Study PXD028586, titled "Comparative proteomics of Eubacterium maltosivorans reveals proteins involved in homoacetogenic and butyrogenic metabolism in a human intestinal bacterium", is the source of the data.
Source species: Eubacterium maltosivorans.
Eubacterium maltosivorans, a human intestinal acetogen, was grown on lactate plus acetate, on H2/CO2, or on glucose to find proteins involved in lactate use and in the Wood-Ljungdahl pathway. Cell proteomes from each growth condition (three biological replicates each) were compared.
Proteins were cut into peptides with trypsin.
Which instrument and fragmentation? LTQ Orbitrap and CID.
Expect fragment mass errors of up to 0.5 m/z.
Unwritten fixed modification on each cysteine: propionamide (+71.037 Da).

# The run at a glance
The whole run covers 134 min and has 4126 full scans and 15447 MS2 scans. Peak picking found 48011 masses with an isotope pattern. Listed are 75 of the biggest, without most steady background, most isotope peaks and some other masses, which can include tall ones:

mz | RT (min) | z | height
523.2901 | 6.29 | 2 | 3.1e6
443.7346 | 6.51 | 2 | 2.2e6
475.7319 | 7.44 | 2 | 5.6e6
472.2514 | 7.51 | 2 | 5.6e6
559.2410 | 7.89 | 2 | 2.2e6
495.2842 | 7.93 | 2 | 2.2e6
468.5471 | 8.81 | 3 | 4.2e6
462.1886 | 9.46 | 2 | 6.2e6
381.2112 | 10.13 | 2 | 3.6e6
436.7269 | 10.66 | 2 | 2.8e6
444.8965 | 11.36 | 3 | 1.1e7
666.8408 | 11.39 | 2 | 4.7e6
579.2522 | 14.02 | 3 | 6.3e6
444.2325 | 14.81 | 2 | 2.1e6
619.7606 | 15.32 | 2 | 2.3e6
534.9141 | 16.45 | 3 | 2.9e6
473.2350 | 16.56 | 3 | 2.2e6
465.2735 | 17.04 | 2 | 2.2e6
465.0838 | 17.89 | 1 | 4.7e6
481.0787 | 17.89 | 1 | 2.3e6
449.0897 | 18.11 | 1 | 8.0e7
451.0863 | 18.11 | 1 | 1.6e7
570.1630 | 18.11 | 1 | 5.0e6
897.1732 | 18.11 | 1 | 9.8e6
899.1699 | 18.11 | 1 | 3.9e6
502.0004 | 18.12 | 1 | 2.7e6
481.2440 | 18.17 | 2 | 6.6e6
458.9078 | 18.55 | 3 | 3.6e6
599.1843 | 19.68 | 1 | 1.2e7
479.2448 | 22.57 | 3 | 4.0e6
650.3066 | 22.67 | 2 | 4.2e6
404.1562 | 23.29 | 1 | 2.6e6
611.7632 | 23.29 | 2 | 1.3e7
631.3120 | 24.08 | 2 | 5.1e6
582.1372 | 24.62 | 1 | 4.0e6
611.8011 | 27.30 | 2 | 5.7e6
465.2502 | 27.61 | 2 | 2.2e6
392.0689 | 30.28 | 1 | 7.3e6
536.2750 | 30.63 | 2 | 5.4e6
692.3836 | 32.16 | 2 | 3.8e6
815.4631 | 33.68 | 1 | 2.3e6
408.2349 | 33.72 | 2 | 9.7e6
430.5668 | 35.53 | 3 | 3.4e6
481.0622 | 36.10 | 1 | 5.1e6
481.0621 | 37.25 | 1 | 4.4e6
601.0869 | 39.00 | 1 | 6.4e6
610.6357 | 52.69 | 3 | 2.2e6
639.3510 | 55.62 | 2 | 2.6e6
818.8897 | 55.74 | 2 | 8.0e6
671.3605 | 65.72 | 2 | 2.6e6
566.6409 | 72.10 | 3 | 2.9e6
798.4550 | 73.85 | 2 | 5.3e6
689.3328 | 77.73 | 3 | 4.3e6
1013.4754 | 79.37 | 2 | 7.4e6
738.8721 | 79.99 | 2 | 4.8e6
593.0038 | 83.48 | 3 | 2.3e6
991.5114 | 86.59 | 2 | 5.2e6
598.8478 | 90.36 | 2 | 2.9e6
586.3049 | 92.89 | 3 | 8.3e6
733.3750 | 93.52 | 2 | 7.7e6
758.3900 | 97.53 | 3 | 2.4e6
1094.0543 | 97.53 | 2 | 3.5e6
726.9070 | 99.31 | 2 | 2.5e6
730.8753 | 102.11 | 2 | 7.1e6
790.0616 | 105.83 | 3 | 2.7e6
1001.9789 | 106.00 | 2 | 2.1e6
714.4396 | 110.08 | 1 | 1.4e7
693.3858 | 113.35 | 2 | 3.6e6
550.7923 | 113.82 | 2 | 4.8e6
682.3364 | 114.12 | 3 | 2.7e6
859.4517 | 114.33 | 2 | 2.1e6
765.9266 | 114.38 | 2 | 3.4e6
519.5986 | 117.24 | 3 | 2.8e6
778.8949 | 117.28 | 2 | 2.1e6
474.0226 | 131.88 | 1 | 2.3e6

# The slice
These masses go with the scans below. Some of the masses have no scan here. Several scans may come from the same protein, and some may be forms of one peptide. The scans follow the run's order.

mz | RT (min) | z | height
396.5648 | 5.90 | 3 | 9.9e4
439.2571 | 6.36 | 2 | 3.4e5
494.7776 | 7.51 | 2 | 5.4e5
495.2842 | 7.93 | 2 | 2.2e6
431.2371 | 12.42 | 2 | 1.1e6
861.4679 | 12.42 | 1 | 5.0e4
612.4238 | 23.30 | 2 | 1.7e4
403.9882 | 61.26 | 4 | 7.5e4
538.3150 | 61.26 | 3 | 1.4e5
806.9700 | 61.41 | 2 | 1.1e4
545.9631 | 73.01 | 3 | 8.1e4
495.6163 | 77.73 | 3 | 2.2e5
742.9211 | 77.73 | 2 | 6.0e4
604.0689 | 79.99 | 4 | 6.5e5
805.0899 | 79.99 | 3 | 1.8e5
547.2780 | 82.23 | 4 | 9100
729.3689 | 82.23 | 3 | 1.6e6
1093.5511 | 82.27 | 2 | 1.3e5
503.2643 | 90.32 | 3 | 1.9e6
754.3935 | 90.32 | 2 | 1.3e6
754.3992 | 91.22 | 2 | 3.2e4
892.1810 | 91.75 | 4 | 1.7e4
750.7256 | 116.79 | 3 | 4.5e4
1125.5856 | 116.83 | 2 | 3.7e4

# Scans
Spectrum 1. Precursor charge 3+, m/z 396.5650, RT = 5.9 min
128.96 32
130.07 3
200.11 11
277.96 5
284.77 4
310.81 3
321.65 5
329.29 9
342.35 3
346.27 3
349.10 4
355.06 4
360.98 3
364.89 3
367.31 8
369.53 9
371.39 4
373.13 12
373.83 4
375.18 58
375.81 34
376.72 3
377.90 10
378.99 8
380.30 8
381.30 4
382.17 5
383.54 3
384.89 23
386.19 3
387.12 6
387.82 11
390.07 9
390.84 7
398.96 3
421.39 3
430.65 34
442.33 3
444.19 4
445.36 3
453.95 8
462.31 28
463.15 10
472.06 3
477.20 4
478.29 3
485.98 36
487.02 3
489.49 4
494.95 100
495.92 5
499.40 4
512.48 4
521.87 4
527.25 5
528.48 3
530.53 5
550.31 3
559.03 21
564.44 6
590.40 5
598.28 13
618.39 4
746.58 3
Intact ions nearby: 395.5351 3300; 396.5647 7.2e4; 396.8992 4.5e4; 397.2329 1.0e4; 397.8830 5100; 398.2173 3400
Interpreted peaks: 462.31 [y4] | 590.40 [y5 +K] | 746.58 [y7 +GV] | 430.65 [y8(2+) +L] | 494.95 [y9(2+) +E] | 559.03 [y10(2+) +K] | 373.13 [y10(3+)] | 200.11 [b2 +AK] | 329.29 [b3 +E] | 442.33 [b4 +L] | 499.40 [b5 +G] | 598.28 [b6 +V] | 485.98 [b9(2+) +KPM(+15.99)] | 128.96 [y1-18] | 463.15 [y4 isotope]
Putative peptide: AKELGVKPM(+15.99)AK
Confidence in the match: firm, 99%

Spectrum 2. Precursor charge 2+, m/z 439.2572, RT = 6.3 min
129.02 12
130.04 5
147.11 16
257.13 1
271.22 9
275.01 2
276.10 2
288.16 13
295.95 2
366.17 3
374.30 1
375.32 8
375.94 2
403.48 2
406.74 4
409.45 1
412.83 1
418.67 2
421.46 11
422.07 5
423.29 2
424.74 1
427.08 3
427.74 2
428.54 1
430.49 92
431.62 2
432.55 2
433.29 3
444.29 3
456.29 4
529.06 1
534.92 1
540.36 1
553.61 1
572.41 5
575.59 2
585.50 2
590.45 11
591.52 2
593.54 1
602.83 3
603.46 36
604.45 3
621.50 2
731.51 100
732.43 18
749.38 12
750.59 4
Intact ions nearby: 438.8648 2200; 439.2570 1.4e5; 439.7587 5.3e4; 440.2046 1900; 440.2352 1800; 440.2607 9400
Interpreted peaks: 147.11 [y1 +K] | 590.45 [y5] | 288.16 [b2 +MR] | 456.29 [b4 +PA] | 603.46 [b5 +F] | 731.51 [b6 +K] | 129.02 [y1-18] | 572.41 [y5-18] | 271.22 [b2-17] | 430.49 [parent-18(2+)] | 591.52 [y5 isotope] | 604.45 [b5 isotope] | 732.43 [b6 isotope]
Putative peptide: MRPAFKK
Confidence in the match: good, 95%

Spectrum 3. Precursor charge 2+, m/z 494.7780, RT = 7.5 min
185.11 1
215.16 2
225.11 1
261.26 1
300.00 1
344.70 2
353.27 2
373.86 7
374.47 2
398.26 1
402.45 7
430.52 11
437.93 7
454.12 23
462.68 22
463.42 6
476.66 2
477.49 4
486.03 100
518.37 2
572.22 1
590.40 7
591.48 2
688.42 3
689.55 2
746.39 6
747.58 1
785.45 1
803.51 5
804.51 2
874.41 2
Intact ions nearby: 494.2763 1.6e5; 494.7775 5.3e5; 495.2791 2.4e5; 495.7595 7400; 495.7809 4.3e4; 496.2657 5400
Against scan 1, this peptide measures about 199.13 Da lighter. Shared peaks include that scan's y4, y5, y7 and y8(2+).
Interpreted peaks: 462.68 [y4] | 590.40 [y5 +K] | 746.39 [y7 +GV] | 373.86 [y7(2+)] | 430.52 [y8(2+) +L] | 215.16 [a2] | 486.03 [parent-18(2+)] | 591.48 [y5 isotope] | 747.58 [y7 isotope]
Putative peptide: ELGVKPM(+15.99)AK
Confidence in the match: firm, 99%

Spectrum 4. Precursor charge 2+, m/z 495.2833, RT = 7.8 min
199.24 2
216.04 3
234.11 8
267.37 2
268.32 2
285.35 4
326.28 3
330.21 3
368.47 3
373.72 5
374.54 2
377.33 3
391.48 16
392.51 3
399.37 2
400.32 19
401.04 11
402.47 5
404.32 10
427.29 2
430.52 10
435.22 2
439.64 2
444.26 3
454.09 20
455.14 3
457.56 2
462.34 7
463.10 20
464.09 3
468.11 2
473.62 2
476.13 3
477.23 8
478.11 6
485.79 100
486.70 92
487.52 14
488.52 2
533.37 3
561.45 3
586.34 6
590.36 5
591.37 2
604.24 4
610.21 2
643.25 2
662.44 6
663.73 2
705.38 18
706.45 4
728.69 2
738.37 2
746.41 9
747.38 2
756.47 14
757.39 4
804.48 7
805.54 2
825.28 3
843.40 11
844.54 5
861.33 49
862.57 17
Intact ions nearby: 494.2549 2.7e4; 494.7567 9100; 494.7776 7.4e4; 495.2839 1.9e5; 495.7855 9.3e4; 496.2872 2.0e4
Interpreted peaks: 234.11 [y2 +SK] | 404.32 [y4 +GI] | 533.37 [y5 +E] | 604.24 [y6 +A] | 705.38 [y7 +T] | 804.48 [y8 +V] | 861.33 [y9 +G] | 756.47 [b8] | 843.40 [b9 +S] | 330.21 [y3-17] | 738.37 [b8-18] | 485.79 [parent-18(2+)] | 706.45 [y7 isotope] | 757.39 [b8 isotope] | 805.54 [y8 isotope]
Putative peptide: KGVTAEGISK
Confidence in the match: firm, 99%

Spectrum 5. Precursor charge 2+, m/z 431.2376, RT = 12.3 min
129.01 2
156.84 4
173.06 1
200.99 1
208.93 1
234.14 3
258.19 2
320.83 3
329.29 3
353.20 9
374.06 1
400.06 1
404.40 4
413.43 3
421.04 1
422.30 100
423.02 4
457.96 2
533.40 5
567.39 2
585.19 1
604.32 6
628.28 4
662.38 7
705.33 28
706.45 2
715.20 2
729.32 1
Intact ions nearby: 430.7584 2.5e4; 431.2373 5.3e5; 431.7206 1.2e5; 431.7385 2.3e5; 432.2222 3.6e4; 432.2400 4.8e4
Compared with scan 4, this peptide measures about 128.09 Da lighter. Recurring here: scan 4's y2, y4, y5, y6 and y7. Moved by the same mass: scan 4's b8 to 628.28 (b7 here).
Interpreted peaks: 234.14 [y2 +SK] | 404.40 [y4 +GI] | 533.40 [y5 +E] | 604.32 [y6 +A] | 705.33 [y7 +T] | 353.20 [y7(2+)] | 258.19 [b3 +GVT] | 628.28 [b7] | 422.30 [parent-18(2+)] | 706.45 [y7 isotope]
Putative peptide: GVTAEGISK
Confidence in the match: firm, 99%

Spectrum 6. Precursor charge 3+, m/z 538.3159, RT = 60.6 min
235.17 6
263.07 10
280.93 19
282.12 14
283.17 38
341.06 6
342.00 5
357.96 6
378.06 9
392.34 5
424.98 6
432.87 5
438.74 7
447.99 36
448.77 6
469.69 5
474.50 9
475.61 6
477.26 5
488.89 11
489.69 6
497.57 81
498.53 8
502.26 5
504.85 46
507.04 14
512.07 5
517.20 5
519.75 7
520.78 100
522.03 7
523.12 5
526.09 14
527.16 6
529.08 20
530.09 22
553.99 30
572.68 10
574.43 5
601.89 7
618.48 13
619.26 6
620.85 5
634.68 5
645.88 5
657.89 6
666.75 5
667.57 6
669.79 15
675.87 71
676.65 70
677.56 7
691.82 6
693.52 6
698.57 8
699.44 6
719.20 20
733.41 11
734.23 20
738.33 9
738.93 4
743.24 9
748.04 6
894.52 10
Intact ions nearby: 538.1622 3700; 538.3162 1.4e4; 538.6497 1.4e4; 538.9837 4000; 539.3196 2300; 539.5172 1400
Interpreted peaks: 502.26 [y4] | 894.52 [y8] | 447.99 [y8(2+)] | 553.99 [y10(2+) +IV] | 618.48 [y11(2+) +E] | 675.87 [y12(2+) +D] | 733.41 [y13(2+) +D] | 263.07 [b2 +FD] | 378.06 [b3 +D] | 507.04 [b4 +E] | 719.20 [b6 +IV] | 669.79 [b12(2+)] | 734.23 [b13(2+) +K] | 497.57 [y9(2+) or b9-18(2+)]
Putative peptide: FDDEIVPVPVKVKK
Confidence in the match: firm, 99%

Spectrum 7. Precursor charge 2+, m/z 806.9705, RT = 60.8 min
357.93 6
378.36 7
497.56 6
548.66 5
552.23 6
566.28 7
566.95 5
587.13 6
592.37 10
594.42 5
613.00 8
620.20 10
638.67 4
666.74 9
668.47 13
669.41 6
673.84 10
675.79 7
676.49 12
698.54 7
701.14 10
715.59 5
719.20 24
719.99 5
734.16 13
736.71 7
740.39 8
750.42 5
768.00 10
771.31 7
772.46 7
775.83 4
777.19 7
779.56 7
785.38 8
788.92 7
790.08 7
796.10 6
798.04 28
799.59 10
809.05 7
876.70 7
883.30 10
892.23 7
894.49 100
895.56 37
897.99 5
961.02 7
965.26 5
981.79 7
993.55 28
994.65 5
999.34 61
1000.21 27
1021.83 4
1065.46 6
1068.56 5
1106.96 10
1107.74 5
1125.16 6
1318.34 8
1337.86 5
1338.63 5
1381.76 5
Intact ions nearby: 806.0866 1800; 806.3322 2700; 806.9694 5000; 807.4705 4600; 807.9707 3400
The same neutral mass as scan 6, in a different charge state and at about the same time. Shared peaks include scan 6's b6, b13(2+) and y8.
Interpreted peaks: 698.54 [y6] | 894.49 [y8 +PV] | 993.55 [y9 +V] | 1106.96 [y10 +I] | 620.20 [b5] | 719.20 [b6 +V] | 734.16 [b13(2+)] | 666.74 [y12-18(2+)] | 701.14 [b6-18] | 592.37 [a5] | 798.04 [parent-18(2+)] | 895.56 [y8 isotope] | 994.65 [y9 isotope]
Putative peptide: FDDEIVPVPVKVKK
Confidence in the match: firm, 99%

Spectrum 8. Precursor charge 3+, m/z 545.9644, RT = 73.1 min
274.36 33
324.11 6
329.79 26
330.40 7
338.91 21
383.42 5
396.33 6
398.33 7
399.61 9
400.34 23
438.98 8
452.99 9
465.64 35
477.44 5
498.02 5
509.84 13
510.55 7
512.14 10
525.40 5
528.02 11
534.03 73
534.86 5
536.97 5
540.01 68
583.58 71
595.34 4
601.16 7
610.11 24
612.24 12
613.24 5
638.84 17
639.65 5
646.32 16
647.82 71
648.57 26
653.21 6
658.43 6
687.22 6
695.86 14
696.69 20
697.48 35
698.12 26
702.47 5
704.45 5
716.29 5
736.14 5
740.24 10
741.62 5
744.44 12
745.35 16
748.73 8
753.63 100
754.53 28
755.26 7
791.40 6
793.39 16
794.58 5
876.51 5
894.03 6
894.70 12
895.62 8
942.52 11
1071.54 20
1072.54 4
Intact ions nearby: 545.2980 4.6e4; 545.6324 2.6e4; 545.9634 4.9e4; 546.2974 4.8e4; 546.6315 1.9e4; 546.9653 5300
Interpreted peaks: 400.34 [y3 +PRK] | 274.36 [y4(2+) +F] | 338.91 [y5(2+) +E] | 791.40 [y6 +D] | 396.33 [y6(2+)] | 509.84 [y8(2+) +KV] | 583.58 [y9(2+) +F] | 647.82 [y10(2+) +E] | 697.48 [y11(2+) +V] | 465.64 [y11(3+)] | 753.63 [y12(2+) +I] | 638.84 [y10-18(2+)] | 324.11 [b3-18] | 942.52 [b8-18] | 1071.54 [b9-18] | 540.01 [parent-18(3+)]
Putative peptide: EIVEFKVDEFPRK
Confidence in the match: firm, 99%

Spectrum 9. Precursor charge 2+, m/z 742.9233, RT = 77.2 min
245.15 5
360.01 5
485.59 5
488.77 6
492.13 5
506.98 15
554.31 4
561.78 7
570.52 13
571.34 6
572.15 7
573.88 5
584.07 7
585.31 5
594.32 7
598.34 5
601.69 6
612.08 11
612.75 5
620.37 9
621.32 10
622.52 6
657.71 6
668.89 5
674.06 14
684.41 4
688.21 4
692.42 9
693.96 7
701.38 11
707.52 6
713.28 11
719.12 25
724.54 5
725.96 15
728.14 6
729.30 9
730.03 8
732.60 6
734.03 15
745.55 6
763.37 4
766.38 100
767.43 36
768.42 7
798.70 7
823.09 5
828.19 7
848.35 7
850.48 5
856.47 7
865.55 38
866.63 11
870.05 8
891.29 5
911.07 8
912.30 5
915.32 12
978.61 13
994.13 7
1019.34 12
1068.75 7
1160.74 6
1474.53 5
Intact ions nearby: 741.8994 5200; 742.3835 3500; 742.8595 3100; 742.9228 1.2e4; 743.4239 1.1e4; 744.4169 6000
Compared with scan 6, the neutral mass is about 128.09 Da lighter. Recurring here: that scan's b4 and b6. Moved by the same mass, divided by the ion's charge: scan 6's y8 to 766.38 (y7 here), y11(2+) to 554.31 (y10(2+) here), y12(2+) to 612.08 (y11(2+) here).
Interpreted peaks: 570.52 [y5] | 766.38 [y7 +PV] | 865.55 [y8 +V] | 978.61 [y9 +I] | 554.31 [y10(2+) +E] | 612.08 [y11(2+) +D] | 506.98 [b4] | 719.12 [b6 +IV] | 915.32 [b8 +PV] | 245.15 [b2-18] | 360.01 [b3-18] | 701.38 [b6-18] | 620.37 [b5 or b11(2+)] | 734.03 [parent-18(2+)] | 571.34 [y5 isotope] | 767.43 [y7 isotope] | 866.63 [y8 isotope]
Putative peptide: FDDEIVPVPVKVK
Confidence in the match: firm, 99%

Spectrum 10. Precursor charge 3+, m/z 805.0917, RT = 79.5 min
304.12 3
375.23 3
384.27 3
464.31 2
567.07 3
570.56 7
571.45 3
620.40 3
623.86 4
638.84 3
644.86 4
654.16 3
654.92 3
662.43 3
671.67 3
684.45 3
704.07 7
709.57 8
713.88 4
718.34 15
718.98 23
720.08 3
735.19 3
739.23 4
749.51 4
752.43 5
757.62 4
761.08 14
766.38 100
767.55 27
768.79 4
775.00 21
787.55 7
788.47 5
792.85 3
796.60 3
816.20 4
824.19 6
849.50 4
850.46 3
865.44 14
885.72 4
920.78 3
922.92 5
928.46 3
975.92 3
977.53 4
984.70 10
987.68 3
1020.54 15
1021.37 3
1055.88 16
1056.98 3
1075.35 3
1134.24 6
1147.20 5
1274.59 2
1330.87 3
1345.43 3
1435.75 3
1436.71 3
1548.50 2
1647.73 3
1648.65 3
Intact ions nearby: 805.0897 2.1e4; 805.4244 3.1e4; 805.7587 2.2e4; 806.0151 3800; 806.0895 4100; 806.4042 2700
Relative to scan 9, this peptide measures about 928.42 Da heavier. The peaks in common include that scan's y7 and y8. Shifted by that mass: that scan's b6 to 1647.73 (b15 here).
Interpreted peaks: 766.38 [y7] | 865.44 [y8 +V] | 849.50 [y15(2+)] | 984.70 [y18(2+) +QAA] | 1055.88 [y20(2+) +AA] | 304.12 [b2 +CE] | 375.23 [b3 +A] | 718.34 [b13(2+)] | 1548.50 [b14 +I] | 775.00 [b14(2+)] | 1647.73 [b15 +V] | 824.19 [b15(2+)] | 1134.24 [b21(2+)] | 709.57 [b13-18(2+) or b13-17(2+)] | 1020.54 [b19(2+) or y19(2+)] | 767.55 [y7 isotope] | 1648.65 [b15 isotope]
Putative peptide: CEAAQAAGRFDDEIVPVPVKVK
Confidence in the match: firm, 99%

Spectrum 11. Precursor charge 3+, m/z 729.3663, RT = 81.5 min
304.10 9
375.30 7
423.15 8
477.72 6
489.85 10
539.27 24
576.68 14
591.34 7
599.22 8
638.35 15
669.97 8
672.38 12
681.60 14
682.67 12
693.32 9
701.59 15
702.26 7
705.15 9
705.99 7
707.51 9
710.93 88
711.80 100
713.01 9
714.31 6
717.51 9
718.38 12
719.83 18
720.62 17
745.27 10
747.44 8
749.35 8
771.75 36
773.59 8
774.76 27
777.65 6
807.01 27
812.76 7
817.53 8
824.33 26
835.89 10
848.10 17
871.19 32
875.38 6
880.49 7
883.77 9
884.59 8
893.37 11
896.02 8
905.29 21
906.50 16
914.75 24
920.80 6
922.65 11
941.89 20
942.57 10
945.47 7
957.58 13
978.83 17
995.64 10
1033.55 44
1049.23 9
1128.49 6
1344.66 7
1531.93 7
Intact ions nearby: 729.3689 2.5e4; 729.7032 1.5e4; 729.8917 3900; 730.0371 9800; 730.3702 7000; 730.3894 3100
Relative to scan 10, the neutral mass is about 227.18 Da lighter. Shared peaks include that scan's b2, b3, b13(2+), b14(2+) and b15(2+). Shifted by that mass, divided by the ion's charge: scan 10's y7 to 539.27 (y5 here), y8 to 638.35 (y6 here), y18(2+) to 871.19 (y16(2+) here), y20(2+) to 941.89 (y18(2+) here).
Interpreted peaks: 539.27 [y5] | 638.35 [y6 +V] | 880.49 [y8 +EI] | 995.64 [y9 +D] | 707.51 [y12(2+) +RFD] | 771.75 [y14(2+) +AG] | 807.01 [y15(2+) +A] | 871.19 [y16(2+) +Q] | 941.89 [y18(2+) +AA] | 304.10 [b2 +CE] | 375.30 [b3 +A] | 718.38 [b13(2+)] | 774.76 [b14(2+) +I] | 824.33 [b15(2+) +V] | 922.65 [b17(2+) +PV] | 745.27 [a8]
Putative peptide: CEAAQAAGRFDDEIVPVPVK
Confidence in the match: firm, 99%

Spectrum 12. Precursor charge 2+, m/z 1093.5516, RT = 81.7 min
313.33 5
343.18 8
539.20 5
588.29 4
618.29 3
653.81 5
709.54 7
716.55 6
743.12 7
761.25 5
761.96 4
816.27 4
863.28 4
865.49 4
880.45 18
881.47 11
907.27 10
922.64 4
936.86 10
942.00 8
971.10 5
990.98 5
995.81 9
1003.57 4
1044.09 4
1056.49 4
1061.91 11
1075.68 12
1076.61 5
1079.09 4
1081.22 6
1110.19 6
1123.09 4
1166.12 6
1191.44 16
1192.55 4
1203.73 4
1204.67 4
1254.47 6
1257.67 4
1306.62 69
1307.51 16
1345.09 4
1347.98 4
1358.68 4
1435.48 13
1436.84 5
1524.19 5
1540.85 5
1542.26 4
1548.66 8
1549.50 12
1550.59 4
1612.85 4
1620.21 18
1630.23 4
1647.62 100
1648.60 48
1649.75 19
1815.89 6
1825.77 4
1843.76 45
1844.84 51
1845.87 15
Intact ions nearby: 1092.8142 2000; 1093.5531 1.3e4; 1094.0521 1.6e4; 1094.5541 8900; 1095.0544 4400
Same neutral mass as scan 11, in a different charge state and at about the same time. Recurring here: scan 11's y5, y8 and y18(2+).
Interpreted peaks: 343.18 [y3 +PVK] | 539.20 [y5 +PV] | 880.45 [y8 +EIV] | 1257.67 [y11 +FDD] | 1612.85 [y15] | 942.00 [y18(2+) +AAQ] | 1191.44 [b11] | 1306.62 [b12 +D] | 1435.48 [b13 +E] | 1548.66 [b14 +I] | 1647.62 [b15 +V] | 1843.76 [b17 +PV] | 1825.77 [b17-18] | 1815.89 [a17] | 881.47 [y8 isotope] | 1192.55 [b11 isotope] | 1307.51 [b12 isotope] | 1648.60 [b15 isotope] | 1844.84 [b17 isotope]
Putative peptide: CEAAQAAGRFDDEIVPVPVK
Confidence in the match: firm, 99%

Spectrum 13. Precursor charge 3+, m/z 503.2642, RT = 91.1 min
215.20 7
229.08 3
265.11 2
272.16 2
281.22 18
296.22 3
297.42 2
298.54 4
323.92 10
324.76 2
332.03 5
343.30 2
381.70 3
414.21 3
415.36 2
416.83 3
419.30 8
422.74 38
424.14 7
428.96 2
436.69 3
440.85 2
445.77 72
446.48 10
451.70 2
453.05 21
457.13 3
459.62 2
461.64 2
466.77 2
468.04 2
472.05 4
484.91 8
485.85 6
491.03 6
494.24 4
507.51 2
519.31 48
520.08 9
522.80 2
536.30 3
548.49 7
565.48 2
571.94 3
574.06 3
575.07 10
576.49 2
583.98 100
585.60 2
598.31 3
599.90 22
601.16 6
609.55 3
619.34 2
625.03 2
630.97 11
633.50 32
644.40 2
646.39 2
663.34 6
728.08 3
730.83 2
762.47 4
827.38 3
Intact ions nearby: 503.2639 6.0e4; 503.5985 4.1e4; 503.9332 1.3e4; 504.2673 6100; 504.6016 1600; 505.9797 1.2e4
Against scan 8, the neutral mass is about 128.10 Da lighter. Shifted by that mass, divided by the ion's charge: scan 8's y3 to 272.16 (y2 here), y6 to 663.34 (y5 here), y8(2+) to 445.77 (y7(2+) here), y9(2+) to 519.31 (y8(2+) here), y10(2+) to 583.98 (y9(2+) here).
Interpreted peaks: 272.16 [y2 +PR] | 419.30 [y3 +F] | 663.34 [y5 +DE] | 762.47 [y6 +V] | 381.70 [y6(2+)] | 445.77 [y7(2+) +K] | 519.31 [y8(2+) +F] | 583.98 [y9(2+) +E] | 633.50 [y10(2+) +V] | 422.74 [y10(3+)] | 575.07 [y9-18(2+)] | 215.20 [a2]
Putative peptide: EIVEFKVDEFPR
Confidence in the match: firm, 99%

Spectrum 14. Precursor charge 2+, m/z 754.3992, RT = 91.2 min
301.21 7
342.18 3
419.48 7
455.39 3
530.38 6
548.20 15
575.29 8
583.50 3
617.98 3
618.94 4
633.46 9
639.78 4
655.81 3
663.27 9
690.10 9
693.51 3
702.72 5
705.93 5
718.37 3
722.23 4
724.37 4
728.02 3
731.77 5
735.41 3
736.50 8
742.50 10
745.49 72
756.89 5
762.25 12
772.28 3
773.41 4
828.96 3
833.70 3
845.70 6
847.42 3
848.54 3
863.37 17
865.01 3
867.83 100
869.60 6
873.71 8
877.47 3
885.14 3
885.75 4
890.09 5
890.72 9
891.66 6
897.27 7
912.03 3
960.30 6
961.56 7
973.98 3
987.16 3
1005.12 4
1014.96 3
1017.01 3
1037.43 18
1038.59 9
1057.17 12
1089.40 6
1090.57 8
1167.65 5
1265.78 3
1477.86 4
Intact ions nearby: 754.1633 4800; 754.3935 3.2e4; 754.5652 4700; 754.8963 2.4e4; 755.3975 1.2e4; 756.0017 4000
Same neutral mass as scan 13, at another charge and at about the same time. Recurring here: scan 13's y5, y6 and y10(2+).
Interpreted peaks: 548.20 [y4] | 663.27 [y5 +D] | 762.25 [y6 +V] | 1037.43 [y8 +FK] | 633.46 [y10(2+) +VE] | 690.10 [y11(2+) +I] | 342.18 [b3 +EIV] | 960.30 [b8] | 1089.40 [b9 +E] | 718.37 [a6] | 575.29 [y9-18(2+) or y9-17(2+)] | 745.49 [parent-18(2+)] | 1038.59 [y8 isotope]
Putative peptide: EIVEFKVDEFPR
Confidence in the match: firm, 99%

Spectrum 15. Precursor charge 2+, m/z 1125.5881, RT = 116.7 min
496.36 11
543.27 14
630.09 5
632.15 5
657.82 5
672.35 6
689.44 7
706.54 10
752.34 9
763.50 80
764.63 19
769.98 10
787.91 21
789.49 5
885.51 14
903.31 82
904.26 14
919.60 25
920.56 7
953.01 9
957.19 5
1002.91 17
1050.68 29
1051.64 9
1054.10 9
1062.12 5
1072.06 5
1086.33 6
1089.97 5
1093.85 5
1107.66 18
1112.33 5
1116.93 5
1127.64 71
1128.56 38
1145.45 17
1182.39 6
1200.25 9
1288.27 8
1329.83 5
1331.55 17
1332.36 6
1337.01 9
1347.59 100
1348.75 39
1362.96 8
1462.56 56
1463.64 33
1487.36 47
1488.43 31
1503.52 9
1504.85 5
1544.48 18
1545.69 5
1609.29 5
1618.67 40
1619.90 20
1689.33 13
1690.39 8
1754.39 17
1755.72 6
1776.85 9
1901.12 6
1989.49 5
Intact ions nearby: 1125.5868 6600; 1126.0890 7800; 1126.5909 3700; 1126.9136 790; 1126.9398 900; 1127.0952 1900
Interpreted peaks: 496.36 [y4] | 706.54 [y6 +PI] | 763.50 [y7 +G] | 919.60 [y9 +GV] | 1050.68 [y10 +M] | 1347.59 [y13 +PSI] | 1462.56 [y14 +D] | 1618.67 [y16 +GV] | 1776.85 [y18 +SA] | 953.01 [y20(2+) +GA] | 1002.91 [y21(2+) +V] | 632.15 [b7] | 903.31 [b10 +GVD] | 1331.55 [b14] | 1487.36 [b16 +GV] | 1544.48 [b17 +G] | 1145.45 [y11-18] | 543.27 [b6-18] | 885.51 [b10-18] | 1182.39 [b13-18] | 764.63 [y7 isotope] | 904.26 [b10 isotope] | 920.56 [y9 isotope] | 1051.64 [y10 isotope] | 1332.36 [b14 isotope] | 1348.75 [y13 isotope] | 1463.64 [y14 isotope] | 1488.43 [b16 isotope]
Putative peptide: FVVGASAGVDPSIMGVGPIFSSR
Confidence in the match: firm, 99%

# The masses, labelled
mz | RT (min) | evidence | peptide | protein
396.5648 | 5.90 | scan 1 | AKELGVKPM(+15.99)AK | Acetyl-CoA acetyltransferase (A0A4V1GMA6)
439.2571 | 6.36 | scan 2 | MRPAFKK | Acetyl-CoA acetyltransferase (A0A4V1GMA6)
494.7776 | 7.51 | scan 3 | ELGVKPM(+15.99)AK | Acetyl-CoA acetyltransferase (A0A4V1GMA6)
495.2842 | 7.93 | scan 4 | KGVTAEGISK | Acetyl-CoA acetyltransferase (A0A4V1GMA6)
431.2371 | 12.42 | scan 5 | GVTAEGISK | Acetyl-CoA acetyltransferase (A0A4V1GMA6)
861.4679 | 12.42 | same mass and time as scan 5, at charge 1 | GVTAEGISK | Acetyl-CoA acetyltransferase (A0A4V1GMA6)
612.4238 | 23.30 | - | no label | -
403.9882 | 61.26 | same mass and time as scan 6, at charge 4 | FDDEIVPVPVKVKK | Acetyl-CoA acetyltransferase (A0A4V1GMA6)
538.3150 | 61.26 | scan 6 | FDDEIVPVPVKVKK | Acetyl-CoA acetyltransferase (A0A4V1GMA6)
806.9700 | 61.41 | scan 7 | FDDEIVPVPVKVKK | Acetyl-CoA acetyltransferase (A0A4V1GMA6)
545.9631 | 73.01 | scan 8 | EIVEFKVDEFPRK | Acetyl-CoA acetyltransferase (A0A4V1GMA6)
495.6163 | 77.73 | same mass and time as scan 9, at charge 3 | FDDEIVPVPVKVK | Acetyl-CoA acetyltransferase (A0A4V1GMA6)
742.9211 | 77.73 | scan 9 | FDDEIVPVPVKVK | Acetyl-CoA acetyltransferase (A0A4V1GMA6)
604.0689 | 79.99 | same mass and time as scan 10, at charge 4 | CEAAQAAGRFDDEIVPVPVKVK | Acetyl-CoA acetyltransferase (A0A4V1GMA6)
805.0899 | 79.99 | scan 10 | CEAAQAAGRFDDEIVPVPVKVK | Acetyl-CoA acetyltransferase (A0A4V1GMA6)
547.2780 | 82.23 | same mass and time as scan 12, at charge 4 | CEAAQAAGRFDDEIVPVPVK | Acetyl-CoA acetyltransferase (A0A4V1GMA6)
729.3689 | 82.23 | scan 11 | CEAAQAAGRFDDEIVPVPVK | Acetyl-CoA acetyltransferase (A0A4V1GMA6)
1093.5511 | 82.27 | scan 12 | CEAAQAAGRFDDEIVPVPVK | Acetyl-CoA acetyltransferase (A0A4V1GMA6)
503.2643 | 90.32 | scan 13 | EIVEFKVDEFPR | Acetyl-CoA acetyltransferase (A0A4V1GMA6)
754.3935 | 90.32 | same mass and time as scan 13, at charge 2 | EIVEFKVDEFPR | Acetyl-CoA acetyltransferase (A0A4V1GMA6)
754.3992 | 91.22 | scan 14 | EIVEFKVDEFPR | Acetyl-CoA acetyltransferase (A0A4V1GMA6)
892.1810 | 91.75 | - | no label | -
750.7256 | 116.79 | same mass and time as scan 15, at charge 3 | FVVGASAGVDPSIMGVGPIFSSR | Acetyl-CoA acetyltransferase (A0A4V1GMA6)
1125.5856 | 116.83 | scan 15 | FVVGASAGVDPSIMGVGPIFSSR | Acetyl-CoA acetyltransferase (A0A4V1GMA6)

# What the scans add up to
- Scans 1, 2, 3, 4, 5, 6, 7, 8, 9, 10, 11, 12, 13, 14 and 15: 12 peptides of Acetyl-CoA acetyltransferase (CPZ25_015195, A0A4V1GMA6). These scans cover residues 187-238 and 265-298 of its 393 residues.